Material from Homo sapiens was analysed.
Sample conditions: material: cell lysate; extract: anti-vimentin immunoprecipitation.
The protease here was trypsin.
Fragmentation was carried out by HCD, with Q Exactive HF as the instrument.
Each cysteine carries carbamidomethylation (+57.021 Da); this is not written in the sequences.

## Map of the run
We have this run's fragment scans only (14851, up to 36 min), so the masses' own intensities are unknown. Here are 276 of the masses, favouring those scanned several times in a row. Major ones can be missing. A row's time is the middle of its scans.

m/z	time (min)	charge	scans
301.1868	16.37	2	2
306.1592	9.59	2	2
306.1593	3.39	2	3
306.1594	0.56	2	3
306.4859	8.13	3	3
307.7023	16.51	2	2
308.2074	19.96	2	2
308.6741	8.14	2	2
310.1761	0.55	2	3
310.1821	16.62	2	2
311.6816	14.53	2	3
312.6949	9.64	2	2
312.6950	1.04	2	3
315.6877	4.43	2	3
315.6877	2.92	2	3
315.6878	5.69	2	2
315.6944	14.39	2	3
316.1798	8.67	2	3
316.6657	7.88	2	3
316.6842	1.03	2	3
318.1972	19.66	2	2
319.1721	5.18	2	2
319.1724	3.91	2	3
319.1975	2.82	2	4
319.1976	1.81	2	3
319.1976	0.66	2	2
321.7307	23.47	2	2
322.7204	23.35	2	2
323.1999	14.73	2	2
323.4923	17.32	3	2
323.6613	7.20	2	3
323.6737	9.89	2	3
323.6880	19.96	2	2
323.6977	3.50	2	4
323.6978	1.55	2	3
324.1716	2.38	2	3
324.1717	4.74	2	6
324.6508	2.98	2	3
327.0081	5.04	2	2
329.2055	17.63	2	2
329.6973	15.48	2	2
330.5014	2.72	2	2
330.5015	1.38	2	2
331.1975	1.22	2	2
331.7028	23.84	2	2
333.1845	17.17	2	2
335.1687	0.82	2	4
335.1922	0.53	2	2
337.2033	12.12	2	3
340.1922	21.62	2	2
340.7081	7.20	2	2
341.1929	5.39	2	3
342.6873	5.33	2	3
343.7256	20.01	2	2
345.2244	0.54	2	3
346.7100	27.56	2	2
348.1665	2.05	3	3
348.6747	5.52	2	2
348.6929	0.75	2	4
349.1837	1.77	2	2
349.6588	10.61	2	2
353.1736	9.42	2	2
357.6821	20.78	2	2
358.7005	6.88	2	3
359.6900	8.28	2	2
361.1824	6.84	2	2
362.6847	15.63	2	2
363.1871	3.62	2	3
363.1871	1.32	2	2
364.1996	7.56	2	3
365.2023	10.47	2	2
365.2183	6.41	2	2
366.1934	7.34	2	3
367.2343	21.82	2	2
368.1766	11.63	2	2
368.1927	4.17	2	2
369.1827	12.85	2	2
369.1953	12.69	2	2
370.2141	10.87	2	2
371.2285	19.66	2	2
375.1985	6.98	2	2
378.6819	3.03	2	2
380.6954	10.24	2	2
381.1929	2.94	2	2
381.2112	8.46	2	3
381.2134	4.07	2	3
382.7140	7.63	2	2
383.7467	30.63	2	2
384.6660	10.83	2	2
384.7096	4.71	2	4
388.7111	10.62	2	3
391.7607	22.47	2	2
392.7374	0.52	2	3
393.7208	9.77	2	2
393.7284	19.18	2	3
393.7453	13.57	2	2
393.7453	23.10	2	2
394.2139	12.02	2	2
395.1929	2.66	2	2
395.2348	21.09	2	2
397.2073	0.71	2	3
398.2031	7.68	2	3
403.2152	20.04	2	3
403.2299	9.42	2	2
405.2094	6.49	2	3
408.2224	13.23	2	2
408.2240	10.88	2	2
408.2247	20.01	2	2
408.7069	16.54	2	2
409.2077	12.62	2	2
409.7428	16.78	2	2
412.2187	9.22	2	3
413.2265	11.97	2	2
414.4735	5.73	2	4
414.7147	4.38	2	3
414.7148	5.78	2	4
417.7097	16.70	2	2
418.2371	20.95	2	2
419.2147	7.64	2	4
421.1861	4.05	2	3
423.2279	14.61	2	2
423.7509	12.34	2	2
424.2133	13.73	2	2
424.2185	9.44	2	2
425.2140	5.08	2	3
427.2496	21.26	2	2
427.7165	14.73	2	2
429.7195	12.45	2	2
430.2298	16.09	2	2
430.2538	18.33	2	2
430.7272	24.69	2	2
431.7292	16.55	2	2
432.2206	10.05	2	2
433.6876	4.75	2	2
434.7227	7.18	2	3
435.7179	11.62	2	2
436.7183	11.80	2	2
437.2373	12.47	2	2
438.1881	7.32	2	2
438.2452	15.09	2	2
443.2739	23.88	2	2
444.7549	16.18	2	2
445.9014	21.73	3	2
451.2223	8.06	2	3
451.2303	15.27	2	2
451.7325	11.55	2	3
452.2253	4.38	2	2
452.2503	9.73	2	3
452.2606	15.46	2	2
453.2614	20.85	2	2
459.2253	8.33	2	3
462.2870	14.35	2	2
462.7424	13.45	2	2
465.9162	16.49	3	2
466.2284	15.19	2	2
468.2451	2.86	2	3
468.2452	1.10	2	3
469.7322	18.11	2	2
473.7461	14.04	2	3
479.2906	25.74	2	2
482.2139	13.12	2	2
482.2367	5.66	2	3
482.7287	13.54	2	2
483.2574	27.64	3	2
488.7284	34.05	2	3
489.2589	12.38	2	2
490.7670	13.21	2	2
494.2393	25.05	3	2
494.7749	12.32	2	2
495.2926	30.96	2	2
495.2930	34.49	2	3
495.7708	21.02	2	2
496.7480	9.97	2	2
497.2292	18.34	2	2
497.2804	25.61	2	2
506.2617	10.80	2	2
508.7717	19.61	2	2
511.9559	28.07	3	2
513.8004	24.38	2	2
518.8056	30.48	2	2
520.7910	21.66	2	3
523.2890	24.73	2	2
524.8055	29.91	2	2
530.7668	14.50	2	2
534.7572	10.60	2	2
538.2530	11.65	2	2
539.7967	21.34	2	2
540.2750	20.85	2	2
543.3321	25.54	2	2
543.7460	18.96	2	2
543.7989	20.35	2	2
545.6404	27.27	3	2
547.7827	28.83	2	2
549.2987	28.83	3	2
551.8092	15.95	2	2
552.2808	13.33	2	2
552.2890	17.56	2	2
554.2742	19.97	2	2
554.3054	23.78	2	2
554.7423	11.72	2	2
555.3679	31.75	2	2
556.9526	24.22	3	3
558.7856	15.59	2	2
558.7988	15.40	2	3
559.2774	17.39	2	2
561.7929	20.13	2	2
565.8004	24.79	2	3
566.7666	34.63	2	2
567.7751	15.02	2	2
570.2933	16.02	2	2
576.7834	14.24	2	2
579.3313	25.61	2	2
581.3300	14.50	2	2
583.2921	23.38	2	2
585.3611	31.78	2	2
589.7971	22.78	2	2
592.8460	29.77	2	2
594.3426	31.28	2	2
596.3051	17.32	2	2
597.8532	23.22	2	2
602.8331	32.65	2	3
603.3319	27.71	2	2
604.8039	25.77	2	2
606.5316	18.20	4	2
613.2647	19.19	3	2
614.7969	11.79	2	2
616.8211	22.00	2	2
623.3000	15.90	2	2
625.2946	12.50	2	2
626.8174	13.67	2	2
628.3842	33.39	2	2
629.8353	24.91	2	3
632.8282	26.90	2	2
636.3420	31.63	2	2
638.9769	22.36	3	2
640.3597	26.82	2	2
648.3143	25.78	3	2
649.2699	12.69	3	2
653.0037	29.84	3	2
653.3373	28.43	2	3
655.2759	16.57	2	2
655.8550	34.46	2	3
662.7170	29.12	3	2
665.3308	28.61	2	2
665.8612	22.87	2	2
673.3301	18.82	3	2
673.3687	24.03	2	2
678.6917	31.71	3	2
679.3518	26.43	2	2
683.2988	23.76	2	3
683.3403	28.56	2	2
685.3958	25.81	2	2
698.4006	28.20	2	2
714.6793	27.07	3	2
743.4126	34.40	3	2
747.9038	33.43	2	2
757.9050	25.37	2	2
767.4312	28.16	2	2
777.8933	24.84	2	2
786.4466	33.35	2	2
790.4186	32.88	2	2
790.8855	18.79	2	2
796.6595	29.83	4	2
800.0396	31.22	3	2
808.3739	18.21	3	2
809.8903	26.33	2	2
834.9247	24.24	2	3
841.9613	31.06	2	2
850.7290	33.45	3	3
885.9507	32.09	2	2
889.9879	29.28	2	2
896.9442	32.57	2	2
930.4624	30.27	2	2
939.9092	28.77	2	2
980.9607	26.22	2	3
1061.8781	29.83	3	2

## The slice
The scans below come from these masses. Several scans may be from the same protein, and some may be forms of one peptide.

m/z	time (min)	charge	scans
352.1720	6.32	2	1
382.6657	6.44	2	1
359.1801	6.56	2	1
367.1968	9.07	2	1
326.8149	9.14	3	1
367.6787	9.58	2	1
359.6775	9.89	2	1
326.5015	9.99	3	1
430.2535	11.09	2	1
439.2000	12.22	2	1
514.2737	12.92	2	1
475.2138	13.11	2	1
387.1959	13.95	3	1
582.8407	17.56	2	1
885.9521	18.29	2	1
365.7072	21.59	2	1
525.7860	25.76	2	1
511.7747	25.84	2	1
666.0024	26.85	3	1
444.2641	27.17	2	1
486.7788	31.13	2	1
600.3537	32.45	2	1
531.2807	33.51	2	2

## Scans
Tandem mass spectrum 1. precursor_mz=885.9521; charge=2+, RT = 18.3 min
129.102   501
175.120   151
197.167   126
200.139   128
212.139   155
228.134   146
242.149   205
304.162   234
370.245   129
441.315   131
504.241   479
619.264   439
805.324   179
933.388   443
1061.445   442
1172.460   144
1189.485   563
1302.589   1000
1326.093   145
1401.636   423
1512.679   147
Matches:
  KIQVLQQQADDAEER, probability 0.99
From: Isoform 2 of Tropomyosin alpha-3 chain (TPM3, P06753-2) (or a close relative)
Identified fragments: 175.120 is y1, 304.162 is y2, 504.241 is y4, 619.264 is y5, 805.324 is y7, 933.388 is y8, 1061.445 is y9, 1189.485 is y10, 1302.589 is y11, 1401.636 is y12, 370.245 is b3, 1172.460 is y10-NH3, 1512.679 is y13-NH3, 200.139 is internal QV-CO, 228.134 is internal QV, 242.149 is internal IQ

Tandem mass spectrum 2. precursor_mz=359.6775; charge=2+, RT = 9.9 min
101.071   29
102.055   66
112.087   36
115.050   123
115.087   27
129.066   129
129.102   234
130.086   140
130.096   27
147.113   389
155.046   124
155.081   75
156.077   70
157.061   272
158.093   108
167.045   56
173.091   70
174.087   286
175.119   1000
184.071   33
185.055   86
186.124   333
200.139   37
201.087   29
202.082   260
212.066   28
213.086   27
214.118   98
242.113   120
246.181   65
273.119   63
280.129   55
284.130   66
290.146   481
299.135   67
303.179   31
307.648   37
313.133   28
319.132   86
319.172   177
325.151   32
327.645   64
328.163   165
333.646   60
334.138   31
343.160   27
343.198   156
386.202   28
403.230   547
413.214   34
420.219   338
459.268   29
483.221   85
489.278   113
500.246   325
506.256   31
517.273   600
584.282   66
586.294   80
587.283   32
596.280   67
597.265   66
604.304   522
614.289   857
Matches:
  GGSPSASR, probability 0.90
From: Nucleolar complex protein 2 homolog (NOC2L, Q9Y3T9)
Identified fragments: 175.119 is y1, 420.219 is y4, 517.273 is y5, 604.304 is y6, 115.050 is b2, 202.082 is b3, 299.135 is b4, 158.093 is y1-NH3, 500.246 is y5-NH3, 586.294 is y6-H2O, 587.283 is y6-NH3, 184.071 is b3-H2O, 174.087 is a3, 242.113 is internal GSP, 343.160 is internal SPSA, 112.087 is immonium R-NH3

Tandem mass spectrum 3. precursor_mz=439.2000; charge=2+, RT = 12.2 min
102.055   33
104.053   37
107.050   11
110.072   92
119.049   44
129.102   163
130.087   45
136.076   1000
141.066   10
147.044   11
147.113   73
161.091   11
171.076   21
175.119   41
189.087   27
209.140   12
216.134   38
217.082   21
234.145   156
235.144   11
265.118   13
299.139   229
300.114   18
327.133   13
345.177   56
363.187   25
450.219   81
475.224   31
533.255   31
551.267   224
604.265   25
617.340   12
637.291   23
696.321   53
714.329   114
Matches:
  YYTSESK, probability 0.99
From: Cytochrome b5 type B (CYB5B, O43169)
Identified fragments: 147.113 is y1, 234.145 is y2, 363.187 is y3, 450.219 is y4, 551.267 is y5, 714.329 is y6, 327.133 is b2, 129.102 is y1-H2O, 130.087 is y1-NH3, 216.134 is y2-H2O, 345.177 is y3-H2O, 533.255 is y5-H2O, 696.321 is y6-H2O, 299.139 is a2, 161.091 is internal TS-CO, 171.076 is internal TS-H2O, 189.087 is internal TS, 217.082 is internal SE, 265.118 is internal YT, 102.055 is immonium E, 136.076 is immonium Y

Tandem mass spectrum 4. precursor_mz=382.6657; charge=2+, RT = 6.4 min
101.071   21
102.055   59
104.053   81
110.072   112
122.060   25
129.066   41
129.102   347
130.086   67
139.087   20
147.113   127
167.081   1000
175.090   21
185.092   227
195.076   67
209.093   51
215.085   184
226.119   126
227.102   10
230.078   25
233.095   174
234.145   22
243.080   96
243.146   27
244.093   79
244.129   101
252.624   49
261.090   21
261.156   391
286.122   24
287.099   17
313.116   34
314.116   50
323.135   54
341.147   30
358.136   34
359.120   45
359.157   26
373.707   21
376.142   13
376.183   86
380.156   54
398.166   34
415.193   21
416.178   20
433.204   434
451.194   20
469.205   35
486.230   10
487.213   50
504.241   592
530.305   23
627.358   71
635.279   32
Matches:
  EMAGDNK, probability 0.99
From: Stress-70 protein, mitochondrial (HSPA9, P38646)
Identified fragments: 147.113 is y1, 261.156 is y2, 376.183 is y3, 433.204 is y4, 504.241 is y5, 252.624 is y5 2+, 635.279 is y6, 261.090 is b2, 129.102 is y1-H2O, 130.086 is y1-NH3, 243.146 is y2-H2O, 244.129 is y2-NH3, 359.157 is y3-NH3, 415.193 is y4-H2O, 416.178 is y4-NH3, 486.230 is y5-H2O, 487.213 is y5-NH3, 243.080 is b2-H2O, 314.116 is b3-H2O, 102.055 is a1, 233.095 is a2, 101.071 is internal AG-CO, 129.066 is internal AG, 230.078 is internal DN, 244.093 is internal AGD, 287.099 is internal GDN, 358.136 is internal AGDN, 104.053 is immonium M

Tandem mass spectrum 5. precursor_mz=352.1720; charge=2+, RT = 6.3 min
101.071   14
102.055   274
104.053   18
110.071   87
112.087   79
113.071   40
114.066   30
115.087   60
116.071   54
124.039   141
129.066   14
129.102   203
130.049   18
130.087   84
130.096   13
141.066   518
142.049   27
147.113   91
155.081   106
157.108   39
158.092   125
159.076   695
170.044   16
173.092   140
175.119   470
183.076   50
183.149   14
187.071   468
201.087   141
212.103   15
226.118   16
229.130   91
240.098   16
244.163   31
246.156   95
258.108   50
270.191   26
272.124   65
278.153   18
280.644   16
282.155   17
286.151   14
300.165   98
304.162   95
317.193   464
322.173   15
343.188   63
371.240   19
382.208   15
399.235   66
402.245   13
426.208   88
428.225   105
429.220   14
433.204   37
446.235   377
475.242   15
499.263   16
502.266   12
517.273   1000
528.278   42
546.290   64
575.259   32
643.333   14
Matches:
  GEAEAAR, probability 0.95
From: Plectin (PLEC, Q15149)
Identified fragments: 175.119 is y1, 246.156 is y2, 317.193 is y3, 446.235 is y4, 517.273 is y5, 187.071 is b2, 258.108 is b3, 157.108 is y1-H2O, 158.092 is y1-NH3, 229.130 is y2-NH3, 300.165 is y3-NH3, 428.225 is y4-H2O, 499.263 is y5-H2O, 240.098 is b3-H2O, 159.076 is a2, 173.092 is internal EA-CO, 183.076 is internal EA-H2O, 201.087 is internal EA, 272.124 is internal AEA, 102.055 is immonium E, 112.087 is immonium R-NH3

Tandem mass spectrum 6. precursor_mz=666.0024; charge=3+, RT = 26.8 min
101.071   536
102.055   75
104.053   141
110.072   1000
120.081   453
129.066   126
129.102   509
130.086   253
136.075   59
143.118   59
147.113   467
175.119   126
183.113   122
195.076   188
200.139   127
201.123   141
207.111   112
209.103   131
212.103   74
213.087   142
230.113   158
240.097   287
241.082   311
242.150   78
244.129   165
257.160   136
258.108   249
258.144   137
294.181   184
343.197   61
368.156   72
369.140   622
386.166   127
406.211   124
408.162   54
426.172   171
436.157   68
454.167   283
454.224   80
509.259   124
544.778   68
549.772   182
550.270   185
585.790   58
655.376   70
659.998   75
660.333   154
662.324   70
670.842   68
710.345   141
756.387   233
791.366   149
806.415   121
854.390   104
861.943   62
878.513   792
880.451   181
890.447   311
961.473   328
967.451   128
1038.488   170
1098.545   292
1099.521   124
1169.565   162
Matches:
  QEQVTAAVAHAVEQQMQK, probability 0.99
From: Calcium homeostasis endoplasmic reticulum protein (CHERP, Q8IWX8)
Identified fragments: 147.113 is y1, 406.211 is y3, 662.324 is y5, 791.366 is y6, 890.447 is y7, 961.473 is y8, 1098.545 is y9, 549.772 is y9 2+, 1169.565 is y10, 756.387 is y14 2+, 258.108 is b2, 386.166 is b3, 129.102 is y1-H2O, 130.086 is y1-NH3, 257.160 is y2-H2O, 258.144 is y2-NH3, 240.097 is b2-H2O, 241.082 is b2-NH3, 368.156 is b3-H2O, 369.140 is b3-NH3, 710.345 is b7-H2O, 880.451 is b9-H2O, 509.259 is b10-H2O 2+, 544.778 is b11-H2O 2+, 101.071 is a1, 230.113 is a2, 659.998 is p-H2O 3+, 660.333 is p-NH3 3+, 183.113 is internal VT-H2O, 201.123 is internal VT, 209.103 is internal AH, 242.150 is internal AAV, 244.129 is internal TAA, 343.197 is internal VTAA, 102.055 is immonium E, 104.053 is immonium M, 110.072 is immonium H, 550.270 is y9 2+ iso1

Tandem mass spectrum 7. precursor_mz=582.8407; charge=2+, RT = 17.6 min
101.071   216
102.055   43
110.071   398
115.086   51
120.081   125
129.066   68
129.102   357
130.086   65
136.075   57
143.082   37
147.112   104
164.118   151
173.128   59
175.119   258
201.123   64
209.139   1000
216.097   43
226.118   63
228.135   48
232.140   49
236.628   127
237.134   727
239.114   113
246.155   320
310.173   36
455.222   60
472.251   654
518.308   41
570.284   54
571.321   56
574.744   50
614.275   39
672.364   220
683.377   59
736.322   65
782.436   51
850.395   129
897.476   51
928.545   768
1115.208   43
Matches: unknown

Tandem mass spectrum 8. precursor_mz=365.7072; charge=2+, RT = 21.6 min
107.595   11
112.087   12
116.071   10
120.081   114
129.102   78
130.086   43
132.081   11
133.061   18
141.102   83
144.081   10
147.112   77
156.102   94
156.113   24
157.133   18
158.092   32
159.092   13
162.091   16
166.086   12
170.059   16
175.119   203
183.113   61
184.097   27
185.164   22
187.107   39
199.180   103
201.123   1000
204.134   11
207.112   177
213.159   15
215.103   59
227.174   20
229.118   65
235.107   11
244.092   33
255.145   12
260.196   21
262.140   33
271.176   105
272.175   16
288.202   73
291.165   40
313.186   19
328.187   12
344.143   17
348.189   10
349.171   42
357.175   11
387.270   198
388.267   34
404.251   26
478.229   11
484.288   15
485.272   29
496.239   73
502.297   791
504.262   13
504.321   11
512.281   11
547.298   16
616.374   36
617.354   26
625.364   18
Matches:
  DLQGGIK, probability 0.45
  DINGAIK, probability 0.35
  anything else, probability 0.20
More than one peptide fits the precursor and some of the fragments.
From: RalA-binding protein 1 (RALBP1, Q15311), if the peptide is right
Identified fragments (best match): 147.112 is y1, 260.196 is y2, 502.297 is y5, 229.118 is b2, 357.175 is b3, 129.102 is y1-H2O, 130.086 is y1-NH3, 485.272 is y5-NH3, 201.123 is a2

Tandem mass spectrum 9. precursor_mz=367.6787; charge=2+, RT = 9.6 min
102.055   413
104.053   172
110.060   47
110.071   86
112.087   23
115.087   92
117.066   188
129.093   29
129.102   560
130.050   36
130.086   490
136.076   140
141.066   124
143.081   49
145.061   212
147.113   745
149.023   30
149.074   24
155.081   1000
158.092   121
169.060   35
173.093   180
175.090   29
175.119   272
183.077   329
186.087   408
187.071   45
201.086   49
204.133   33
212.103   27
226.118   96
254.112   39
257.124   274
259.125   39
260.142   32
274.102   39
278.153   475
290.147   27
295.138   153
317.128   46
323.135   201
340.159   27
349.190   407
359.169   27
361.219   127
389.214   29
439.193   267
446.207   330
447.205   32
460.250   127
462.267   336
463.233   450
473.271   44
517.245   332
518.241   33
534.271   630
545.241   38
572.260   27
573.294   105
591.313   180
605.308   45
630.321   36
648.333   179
Matches:
  EAANAMK, probability 0.99
From: Long-chain-fatty-acid--CoA ligase 4 (ACSL4, O60488)
Identified fragments: 147.113 is y1, 278.153 is y2, 349.190 is y3, 463.233 is y4, 534.271 is y5, 605.308 is y6, 201.086 is b2, 129.102 is y1-H2O, 130.086 is y1-NH3, 260.142 is y2-H2O, 446.207 is y4-NH3, 517.245 is y5-NH3, 259.125 is y5-NH3 2+, 183.077 is b2-H2O, 254.112 is b3-H2O, 439.193 is b5-H2O, 102.055 is a1, 173.093 is a2, 359.169 is p-NH3 2+, 115.087 is internal AA-CO, 143.081 is internal AA, 158.092 is internal AN-CO, 186.087 is internal AN, 257.124 is internal AAN, 317.128 is internal NAM, 104.053 is immonium M

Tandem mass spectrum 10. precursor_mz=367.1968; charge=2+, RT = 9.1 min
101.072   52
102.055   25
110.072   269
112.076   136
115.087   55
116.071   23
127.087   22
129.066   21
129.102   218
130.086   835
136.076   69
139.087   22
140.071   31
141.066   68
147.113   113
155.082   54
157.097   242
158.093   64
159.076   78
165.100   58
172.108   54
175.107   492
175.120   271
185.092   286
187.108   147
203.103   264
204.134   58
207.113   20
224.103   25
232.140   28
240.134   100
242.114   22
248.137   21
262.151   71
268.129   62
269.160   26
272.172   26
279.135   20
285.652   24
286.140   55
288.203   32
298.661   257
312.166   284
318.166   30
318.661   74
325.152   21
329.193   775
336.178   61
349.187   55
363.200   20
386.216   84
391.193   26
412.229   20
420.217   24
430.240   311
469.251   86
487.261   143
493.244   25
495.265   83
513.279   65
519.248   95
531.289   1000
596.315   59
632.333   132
Matches:
  TTTTPGR, probability 0.99
From: High mobility group protein HMG-I/HMG-Y (HMGA1, P17096)
Identified fragments: 175.120 is y1, 232.140 is y2, 329.193 is y3, 430.240 is y4, 531.289 is y5, 632.333 is y6, 203.103 is b2, 158.093 is y1-NH3, 312.166 is y3-NH3, 412.229 is y4-H2O, 207.113 is y4-NH3 2+, 513.279 is y5-H2O, 185.092 is b2-H2O, 286.140 is b3-H2O, 175.107 is a2, 127.087 is internal PG-CO, 155.082 is internal PG

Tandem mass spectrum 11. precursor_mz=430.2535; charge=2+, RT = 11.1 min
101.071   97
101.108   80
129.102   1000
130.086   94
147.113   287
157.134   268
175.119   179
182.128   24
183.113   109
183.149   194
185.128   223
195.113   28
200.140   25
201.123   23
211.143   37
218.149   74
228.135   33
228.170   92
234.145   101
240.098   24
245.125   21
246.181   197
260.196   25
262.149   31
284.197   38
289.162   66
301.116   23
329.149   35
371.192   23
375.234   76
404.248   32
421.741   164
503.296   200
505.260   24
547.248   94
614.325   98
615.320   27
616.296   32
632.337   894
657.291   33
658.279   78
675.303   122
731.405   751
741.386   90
Matches:
  KVEQLSR, probability 0.99
From: CCAAT/enhancer-binding protein beta (CEBPB, P17676)
Identified fragments: 175.119 is y1, 262.149 is y2, 375.234 is y3, 503.296 is y4, 632.337 is y5, 731.405 is y6, 228.170 is b2, 245.125 is y2-NH3, 614.325 is y5-H2O, 615.320 is y5-NH3, 211.143 is b2-NH3, 101.108 is a1, 421.741 is p-NH3 2+, 183.113 is internal LS-H2O, 201.123 is internal LS, 371.192 is internal EQL, 101.071 is immonium Q

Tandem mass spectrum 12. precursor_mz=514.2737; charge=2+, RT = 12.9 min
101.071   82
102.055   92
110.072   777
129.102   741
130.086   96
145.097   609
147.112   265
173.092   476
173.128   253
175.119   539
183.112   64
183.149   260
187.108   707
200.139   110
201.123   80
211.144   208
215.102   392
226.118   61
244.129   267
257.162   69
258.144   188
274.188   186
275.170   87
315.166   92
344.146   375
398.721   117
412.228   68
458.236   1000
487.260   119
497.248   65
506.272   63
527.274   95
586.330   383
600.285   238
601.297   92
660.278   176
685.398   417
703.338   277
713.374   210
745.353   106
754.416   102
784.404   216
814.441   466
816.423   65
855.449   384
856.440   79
Matches:
  TAAALGMHQK, probability 0.99
From: Zinc finger and BTB domain-containing protein 38 (ZBTB38, Q8NAP3)
Identified fragments: 147.112 is y1, 275.170 is y2, 412.228 is y3, 600.285 is y5, 713.374 is y6, 784.404 is y7, 855.449 is y8, 173.092 is b2, 244.129 is b3, 315.166 is b4, 129.102 is y1-H2O, 130.086 is y1-NH3, 257.162 is y2-H2O, 258.144 is y2-NH3, 226.118 is b3-H2O, 145.097 is a2, 101.071 is immonium Q, 110.072 is immonium H

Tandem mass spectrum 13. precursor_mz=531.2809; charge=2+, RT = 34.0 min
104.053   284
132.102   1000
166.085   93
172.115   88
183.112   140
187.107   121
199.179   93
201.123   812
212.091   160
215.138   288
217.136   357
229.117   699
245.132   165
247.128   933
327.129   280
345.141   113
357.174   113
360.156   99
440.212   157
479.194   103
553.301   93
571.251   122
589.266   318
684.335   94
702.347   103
Matches:
  MLDQTLLDL, probability 0.99
From: Isoform 2 of Tropomyosin alpha-3 chain (TPM3, P06753-2)
Identified fragments: 132.102 is y1, 247.128 is y2, 245.132 is b2, 360.156 is b3, 589.266 is b5, 702.347 is b6, 229.117 is y2-H2O, 571.251 is b5-H2O, 684.335 is b6-H2O, 217.136 is a2, 215.138 is internal TL, 327.129 is internal DQT-H2O, 345.141 is internal DQT, 357.174 is internal LDQ, 104.053 is immonium M

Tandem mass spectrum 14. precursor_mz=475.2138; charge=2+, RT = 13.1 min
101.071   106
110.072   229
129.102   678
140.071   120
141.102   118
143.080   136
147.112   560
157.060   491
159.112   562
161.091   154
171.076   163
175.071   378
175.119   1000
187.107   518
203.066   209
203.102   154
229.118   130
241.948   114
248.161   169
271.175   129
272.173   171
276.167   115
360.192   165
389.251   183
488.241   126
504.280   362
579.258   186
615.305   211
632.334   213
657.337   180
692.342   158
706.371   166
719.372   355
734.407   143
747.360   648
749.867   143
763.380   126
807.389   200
Matches:
  SDDQDLTR, probability 0.99
From: Mediator of RNA polymerase II transcription subunit 16 (MED16, Q9Y2X0)
Identified fragments: 175.119 is y1, 276.167 is y2, 389.251 is y3, 504.280 is y4, 632.334 is y5, 747.360 is y6, 203.066 is b2, 615.305 is y5-NH3, 175.071 is a2, 101.071 is immonium Q

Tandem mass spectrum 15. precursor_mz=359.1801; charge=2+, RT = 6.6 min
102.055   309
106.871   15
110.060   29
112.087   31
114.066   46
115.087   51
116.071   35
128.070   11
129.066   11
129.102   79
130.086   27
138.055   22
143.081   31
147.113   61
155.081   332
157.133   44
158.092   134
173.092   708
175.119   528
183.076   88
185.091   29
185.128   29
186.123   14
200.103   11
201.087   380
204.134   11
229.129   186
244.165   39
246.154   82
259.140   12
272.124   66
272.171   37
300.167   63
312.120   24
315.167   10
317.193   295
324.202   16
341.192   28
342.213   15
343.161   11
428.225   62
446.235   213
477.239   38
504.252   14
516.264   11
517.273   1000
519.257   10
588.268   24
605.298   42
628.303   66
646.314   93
Matches:
  AEAEAAR, probability 0.98
From: Plectin (PLEC, Q15149)
Identified fragments: 175.119 is y1, 246.154 is y2, 317.193 is y3, 446.235 is y4, 517.273 is y5, 259.140 is y5 2+, 646.314 is y6, 201.087 is b2, 272.124 is b3, 158.092 is y1-NH3, 229.129 is y2-NH3, 300.167 is y3-NH3, 428.225 is y4-H2O, 628.303 is y6-H2O, 183.076 is b2-H2O, 173.092 is a2, 115.087 is internal AA-CO, 143.081 is internal AA, 343.161 is internal AEAA, 102.055 is immonium E, 112.087 is immonium R-NH3

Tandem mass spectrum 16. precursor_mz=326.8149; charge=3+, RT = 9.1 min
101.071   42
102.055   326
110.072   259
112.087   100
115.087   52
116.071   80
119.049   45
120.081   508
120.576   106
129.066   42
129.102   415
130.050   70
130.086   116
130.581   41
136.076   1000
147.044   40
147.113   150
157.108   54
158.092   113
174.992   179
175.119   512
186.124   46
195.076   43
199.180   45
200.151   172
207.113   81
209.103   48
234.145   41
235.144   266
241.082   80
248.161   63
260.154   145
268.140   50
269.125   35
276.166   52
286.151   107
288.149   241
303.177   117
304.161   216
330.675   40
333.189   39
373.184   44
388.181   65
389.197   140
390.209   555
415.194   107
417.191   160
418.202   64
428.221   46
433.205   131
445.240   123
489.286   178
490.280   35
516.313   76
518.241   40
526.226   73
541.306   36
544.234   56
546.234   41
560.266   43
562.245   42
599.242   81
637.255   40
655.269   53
Matches:
  RMEEEER, probability 0.99
From: Plectin (PLEC, Q15149)
Identified fragments: 175.119 is y1, 304.161 is y2, 433.205 is y3, 562.245 is y4, 288.149 is b2, 417.191 is b3, 209.103 is b3 2+, 546.234 is b4, 157.108 is y1-H2O, 158.092 is y1-NH3, 286.151 is y2-H2O, 415.194 is y3-H2O, 544.234 is y4-H2O, 260.154 is a2, 389.197 is a3, 518.241 is a4, 102.055 is immonium E, 112.087 is immonium R-NH3

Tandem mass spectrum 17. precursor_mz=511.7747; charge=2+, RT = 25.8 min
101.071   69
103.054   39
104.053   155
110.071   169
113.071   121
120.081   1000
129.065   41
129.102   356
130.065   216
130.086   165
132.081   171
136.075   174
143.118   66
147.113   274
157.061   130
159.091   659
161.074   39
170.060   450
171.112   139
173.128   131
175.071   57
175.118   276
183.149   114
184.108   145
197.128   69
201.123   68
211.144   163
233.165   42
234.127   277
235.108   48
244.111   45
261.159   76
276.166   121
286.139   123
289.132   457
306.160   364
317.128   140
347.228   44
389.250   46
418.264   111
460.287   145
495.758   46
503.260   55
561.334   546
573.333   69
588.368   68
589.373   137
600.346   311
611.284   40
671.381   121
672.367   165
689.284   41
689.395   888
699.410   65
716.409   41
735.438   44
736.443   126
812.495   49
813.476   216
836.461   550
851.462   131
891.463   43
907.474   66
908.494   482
Matches:
  WFQTALTR, probability 0.99
From: Inositol 1,4,5-trisphosphate receptor-interacting protein (ITPRIP, Q8IWB1)
Identified fragments: 175.118 is y1, 276.166 is y2, 389.250 is y3, 460.287 is y4, 561.334 is y5, 689.395 is y6, 836.461 is y7, 671.381 is y6-H2O, 672.367 is y6-NH3, 306.160 is a2, 503.260 is p-NH3 2+, 101.071 is immonium Q, 120.081 is immonium F, 159.091 is immonium W

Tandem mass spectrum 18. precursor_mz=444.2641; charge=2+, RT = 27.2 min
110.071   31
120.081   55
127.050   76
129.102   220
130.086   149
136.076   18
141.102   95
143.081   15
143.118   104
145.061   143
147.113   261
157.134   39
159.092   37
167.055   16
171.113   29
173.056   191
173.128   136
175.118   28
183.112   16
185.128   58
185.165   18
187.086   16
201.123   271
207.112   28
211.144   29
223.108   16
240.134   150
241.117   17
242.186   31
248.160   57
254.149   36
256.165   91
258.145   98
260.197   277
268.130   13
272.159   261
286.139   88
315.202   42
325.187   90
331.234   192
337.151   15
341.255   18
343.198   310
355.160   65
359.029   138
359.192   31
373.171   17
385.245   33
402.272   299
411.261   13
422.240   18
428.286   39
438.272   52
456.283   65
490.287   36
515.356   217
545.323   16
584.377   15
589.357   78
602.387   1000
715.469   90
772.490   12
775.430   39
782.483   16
Matches:
  GITALDGLK, probability 0.98
From: APRG1 tumor suppressor candidate (APRG1, Q8IVJ8)
Identified fragments: 147.113 is y1, 260.197 is y2, 545.323 is y5, 171.113 is b2, 272.159 is b3, 343.198 is b4, 456.283 is b5, 129.102 is y1-H2O, 130.086 is y1-NH3, 242.186 is y2-H2O, 254.149 is b3-H2O, 325.187 is b4-H2O, 438.272 is b5-H2O, 143.118 is a2, 315.202 is a4, 428.286 is a5, 286.139 is internal LDG

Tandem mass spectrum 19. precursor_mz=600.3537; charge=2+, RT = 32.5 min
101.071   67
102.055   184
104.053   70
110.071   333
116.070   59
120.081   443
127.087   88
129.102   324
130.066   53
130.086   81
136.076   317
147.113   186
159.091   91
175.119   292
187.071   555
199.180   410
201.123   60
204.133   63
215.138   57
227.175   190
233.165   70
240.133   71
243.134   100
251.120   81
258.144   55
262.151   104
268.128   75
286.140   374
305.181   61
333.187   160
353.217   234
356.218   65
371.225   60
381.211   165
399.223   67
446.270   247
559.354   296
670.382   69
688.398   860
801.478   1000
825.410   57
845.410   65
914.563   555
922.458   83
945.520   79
Matches:
  EGVIIEILASR, probability 0.99
From: Annexin A8 (ANXA8, P13928) (or a close relative)
Identified fragments: 175.119 is y1, 262.151 is y2, 333.187 is y3, 446.270 is y4, 559.354 is y5, 688.398 is y6, 801.478 is y7, 914.563 is y8, 187.071 is b2, 286.140 is b3, 399.223 is b4, 670.382 is y6-H2O, 268.128 is b3-H2O, 381.211 is b4-H2O, 102.055 is a1, 258.144 is a3, 371.225 is a4, 199.180 is internal II-CO, 215.138 is internal IE-CO, 227.175 is internal II, 243.134 is internal IE, 356.218 is internal IIE

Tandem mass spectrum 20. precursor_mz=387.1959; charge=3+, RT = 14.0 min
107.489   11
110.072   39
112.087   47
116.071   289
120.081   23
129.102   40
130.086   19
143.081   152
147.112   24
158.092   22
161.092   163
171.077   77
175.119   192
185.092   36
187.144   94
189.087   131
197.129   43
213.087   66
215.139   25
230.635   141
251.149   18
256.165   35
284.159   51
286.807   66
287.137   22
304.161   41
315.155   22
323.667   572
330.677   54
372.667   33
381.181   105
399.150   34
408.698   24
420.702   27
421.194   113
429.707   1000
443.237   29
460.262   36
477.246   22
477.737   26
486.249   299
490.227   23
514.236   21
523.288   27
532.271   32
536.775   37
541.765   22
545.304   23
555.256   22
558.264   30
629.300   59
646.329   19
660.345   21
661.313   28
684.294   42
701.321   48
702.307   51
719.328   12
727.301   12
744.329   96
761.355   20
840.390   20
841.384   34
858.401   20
Matches:
  STLPDADRER, probability 0.99
From: Alpha-actinin-4 (ACTN4, O43707)
Identified fragments: 175.119 is y1, 304.161 is y2, 460.262 is y3, 230.635 is y3 2+, 646.329 is y5, 323.667 is y5 2+, 761.355 is y6, 381.181 is y6 2+, 858.401 is y7, 429.707 is y7 2+, 286.807 is y7 3+, 486.249 is y8 2+, 536.775 is y9 2+, 189.087 is b2, 158.092 is y1-NH3, 287.137 is y2-NH3, 443.237 is y3-NH3, 558.264 is y4-NH3, 629.300 is y5-NH3, 315.155 is y5-NH3 2+, 744.329 is y6-NH3, 372.667 is y6-NH3 2+, 840.390 is y7-H2O, 841.384 is y7-NH3, 420.702 is y7-H2O 2+, 421.194 is y7-NH3 2+, 477.246 is y8-H2O 2+, 477.737 is y8-NH3 2+, 171.077 is b2-H2O, 284.159 is b3-H2O, 161.092 is a2, 185.092 is internal PD-CO, 187.144 is internal TL-CO, 197.129 is internal TL-H2O, 213.087 is internal PD, 215.139 is internal TL, 399.150 is internal PDAD, 555.256 is internal PDADR, 684.294 is internal PDADRE, 112.087 is immonium R-NH3

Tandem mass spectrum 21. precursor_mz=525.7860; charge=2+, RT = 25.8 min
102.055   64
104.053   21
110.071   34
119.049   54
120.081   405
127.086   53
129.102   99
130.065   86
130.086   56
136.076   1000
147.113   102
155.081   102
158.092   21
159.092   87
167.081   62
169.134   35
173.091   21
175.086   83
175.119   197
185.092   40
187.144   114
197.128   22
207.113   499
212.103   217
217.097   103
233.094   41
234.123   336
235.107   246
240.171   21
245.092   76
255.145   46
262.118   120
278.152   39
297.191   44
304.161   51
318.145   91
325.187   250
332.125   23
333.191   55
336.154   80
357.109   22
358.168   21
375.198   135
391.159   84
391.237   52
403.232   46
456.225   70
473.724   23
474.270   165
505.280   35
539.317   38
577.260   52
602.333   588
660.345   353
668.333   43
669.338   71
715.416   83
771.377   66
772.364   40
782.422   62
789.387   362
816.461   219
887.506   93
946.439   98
Matches:
  YATLPNIMK, probability 0.99
From: Electron transfer flavoprotein subunit beta (ETFB, P38117)
Identified fragments: 147.113 is y1, 278.152 is y2, 391.237 is y3, 505.280 is y4, 602.333 is y5, 715.416 is y6, 816.461 is y7, 887.506 is y8, 235.107 is b2, 336.154 is b3, 129.102 is y1-H2O, 130.086 is y1-NH3, 217.097 is b2-H2O, 318.145 is b3-H2O, 207.113 is a2, 155.081 is internal AT-H2O, 173.091 is internal AT, 212.103 is internal PN, 325.187 is internal LPN, 456.225 is internal PNIM, 104.053 is immonium M, 136.076 is immonium Y
Likely co-fragmented peptide: NFEWVAER, charge 2, m/z 525.75; its peaks: 175.119 is y1, 262.118 is b2, 304.161 is y2, 375.198 is y3, 391.159 is b3, 474.270 is y4, 660.345 is y5, 789.387 is y6

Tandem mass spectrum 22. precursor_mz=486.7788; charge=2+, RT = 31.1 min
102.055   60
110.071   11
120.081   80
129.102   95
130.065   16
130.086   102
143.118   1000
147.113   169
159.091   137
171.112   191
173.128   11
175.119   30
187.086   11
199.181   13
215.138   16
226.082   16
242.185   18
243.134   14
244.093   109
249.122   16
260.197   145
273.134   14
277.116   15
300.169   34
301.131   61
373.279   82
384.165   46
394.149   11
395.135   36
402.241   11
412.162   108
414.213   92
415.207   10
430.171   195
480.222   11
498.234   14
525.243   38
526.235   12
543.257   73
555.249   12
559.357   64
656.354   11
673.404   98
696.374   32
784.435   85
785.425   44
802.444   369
Matches:
  GLENWLLK, probability 0.99
From: Nuclear receptor coactivator 4 (NCOA4, Q13772)
Identified fragments: 147.113 is y1, 260.197 is y2, 373.279 is y3, 559.357 is y4, 673.404 is y5, 802.444 is y6, 171.112 is b2, 129.102 is y1-H2O, 130.086 is y1-NH3, 242.185 is y2-H2O, 784.435 is y6-H2O, 785.425 is y6-NH3, 143.118 is a2, 215.138 is internal LE-CO, 226.082 is internal EN-H2O, 243.134 is internal LE, 244.093 is internal EN, 273.134 is internal NW-CO, 300.169 is internal WL, 301.131 is internal NW, 412.162 is internal ENW-H2O, 414.213 is internal NWL, 430.171 is internal ENW, 543.257 is internal LENW, 102.055 is immonium E, 159.091 is immonium W

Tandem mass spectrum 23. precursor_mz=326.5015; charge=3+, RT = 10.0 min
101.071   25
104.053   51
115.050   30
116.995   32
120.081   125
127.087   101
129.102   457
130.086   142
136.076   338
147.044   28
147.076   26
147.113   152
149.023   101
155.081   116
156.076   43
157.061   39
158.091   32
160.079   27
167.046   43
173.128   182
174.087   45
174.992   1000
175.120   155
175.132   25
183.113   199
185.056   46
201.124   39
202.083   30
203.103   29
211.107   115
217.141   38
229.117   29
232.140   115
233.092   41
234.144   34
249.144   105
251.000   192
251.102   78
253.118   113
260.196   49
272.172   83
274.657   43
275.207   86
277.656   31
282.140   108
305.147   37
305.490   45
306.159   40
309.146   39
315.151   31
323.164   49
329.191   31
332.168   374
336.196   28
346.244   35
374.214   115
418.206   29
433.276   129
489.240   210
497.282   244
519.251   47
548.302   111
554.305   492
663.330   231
Matches:
  NSLDDSAKK, probability 0.99
From: Signal peptidase complex subunit 2 (SPCS2, Q15005)
Identified fragments: 147.113 is y1, 275.207 is y2, 346.244 is y3, 433.276 is y4, 217.141 is y4 2+, 548.302 is y5, 274.657 is y5 2+, 663.330 is y6, 332.168 is y6 2+, 202.083 is b2, 129.102 is y1-H2O, 130.086 is y1-NH3, 323.164 is y6-H2O 2+, 185.056 is b2-NH3, 174.087 is a2

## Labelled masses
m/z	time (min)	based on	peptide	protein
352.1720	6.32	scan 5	GEAEAAR	PLEC
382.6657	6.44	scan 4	EMAGDNK	HSPA9
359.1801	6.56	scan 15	AEAEAAR	PLEC
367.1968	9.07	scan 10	TTTTPGR	HMGA1
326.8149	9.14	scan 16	RMEEEER	PLEC
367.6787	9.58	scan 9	EAANAMK	ACSL4
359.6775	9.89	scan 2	GGSPSASR	NOC2L
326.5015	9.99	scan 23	NSLDDSAKK	SPCS2
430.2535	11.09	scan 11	KVEQLSR	CEBPB
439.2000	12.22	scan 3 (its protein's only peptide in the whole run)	YYTSESK	CYB5B (rests on one peptide)
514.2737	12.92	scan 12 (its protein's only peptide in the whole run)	TAAALGMHQK	ZBTB38 (rests on one peptide)
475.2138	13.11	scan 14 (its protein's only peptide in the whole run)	SDDQDLTR	MED16 (rests on one peptide)
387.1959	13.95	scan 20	STLPDADRER	ACTN4
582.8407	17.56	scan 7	not assigned	-
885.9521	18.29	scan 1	KIQVLQQQADDAEER	TPM3 (or a close relative)
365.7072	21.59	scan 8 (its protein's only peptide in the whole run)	DLQGGIK (only a guess)	RALBP1, if the peptide is right (rests on one peptide)
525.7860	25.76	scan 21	YATLPNIMK	ETFB
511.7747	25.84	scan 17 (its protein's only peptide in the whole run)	WFQTALTR	ITPRIP (rests on one peptide)
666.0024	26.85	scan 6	QEQVTAAVAHAVEQQMQK	CHERP
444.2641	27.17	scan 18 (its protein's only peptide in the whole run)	GITALDGLK	APRG1 (rests on one peptide)
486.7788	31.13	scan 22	GLENWLLK	NCOA4
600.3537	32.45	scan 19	EGVIIEILASR	ANXA8 (or a close relative)
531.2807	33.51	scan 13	MLDQTLLDL	TPM3

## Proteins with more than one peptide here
- Scans 1 and 13: 2 peptides of Isoform 2 of Tropomyosin alpha-3 chain (TPM3, P06753-2). These scans cover residues 13-27 and 237-245 of its 248 residues. 1 of the peptides could also come from a close relative.
- Scans 5, 15 and 16: 3 peptides of Plectin (PLEC, Q15149). These scans cover residues 1480-1486, 1660-1666 and 2218-2224 of its 4684 residues.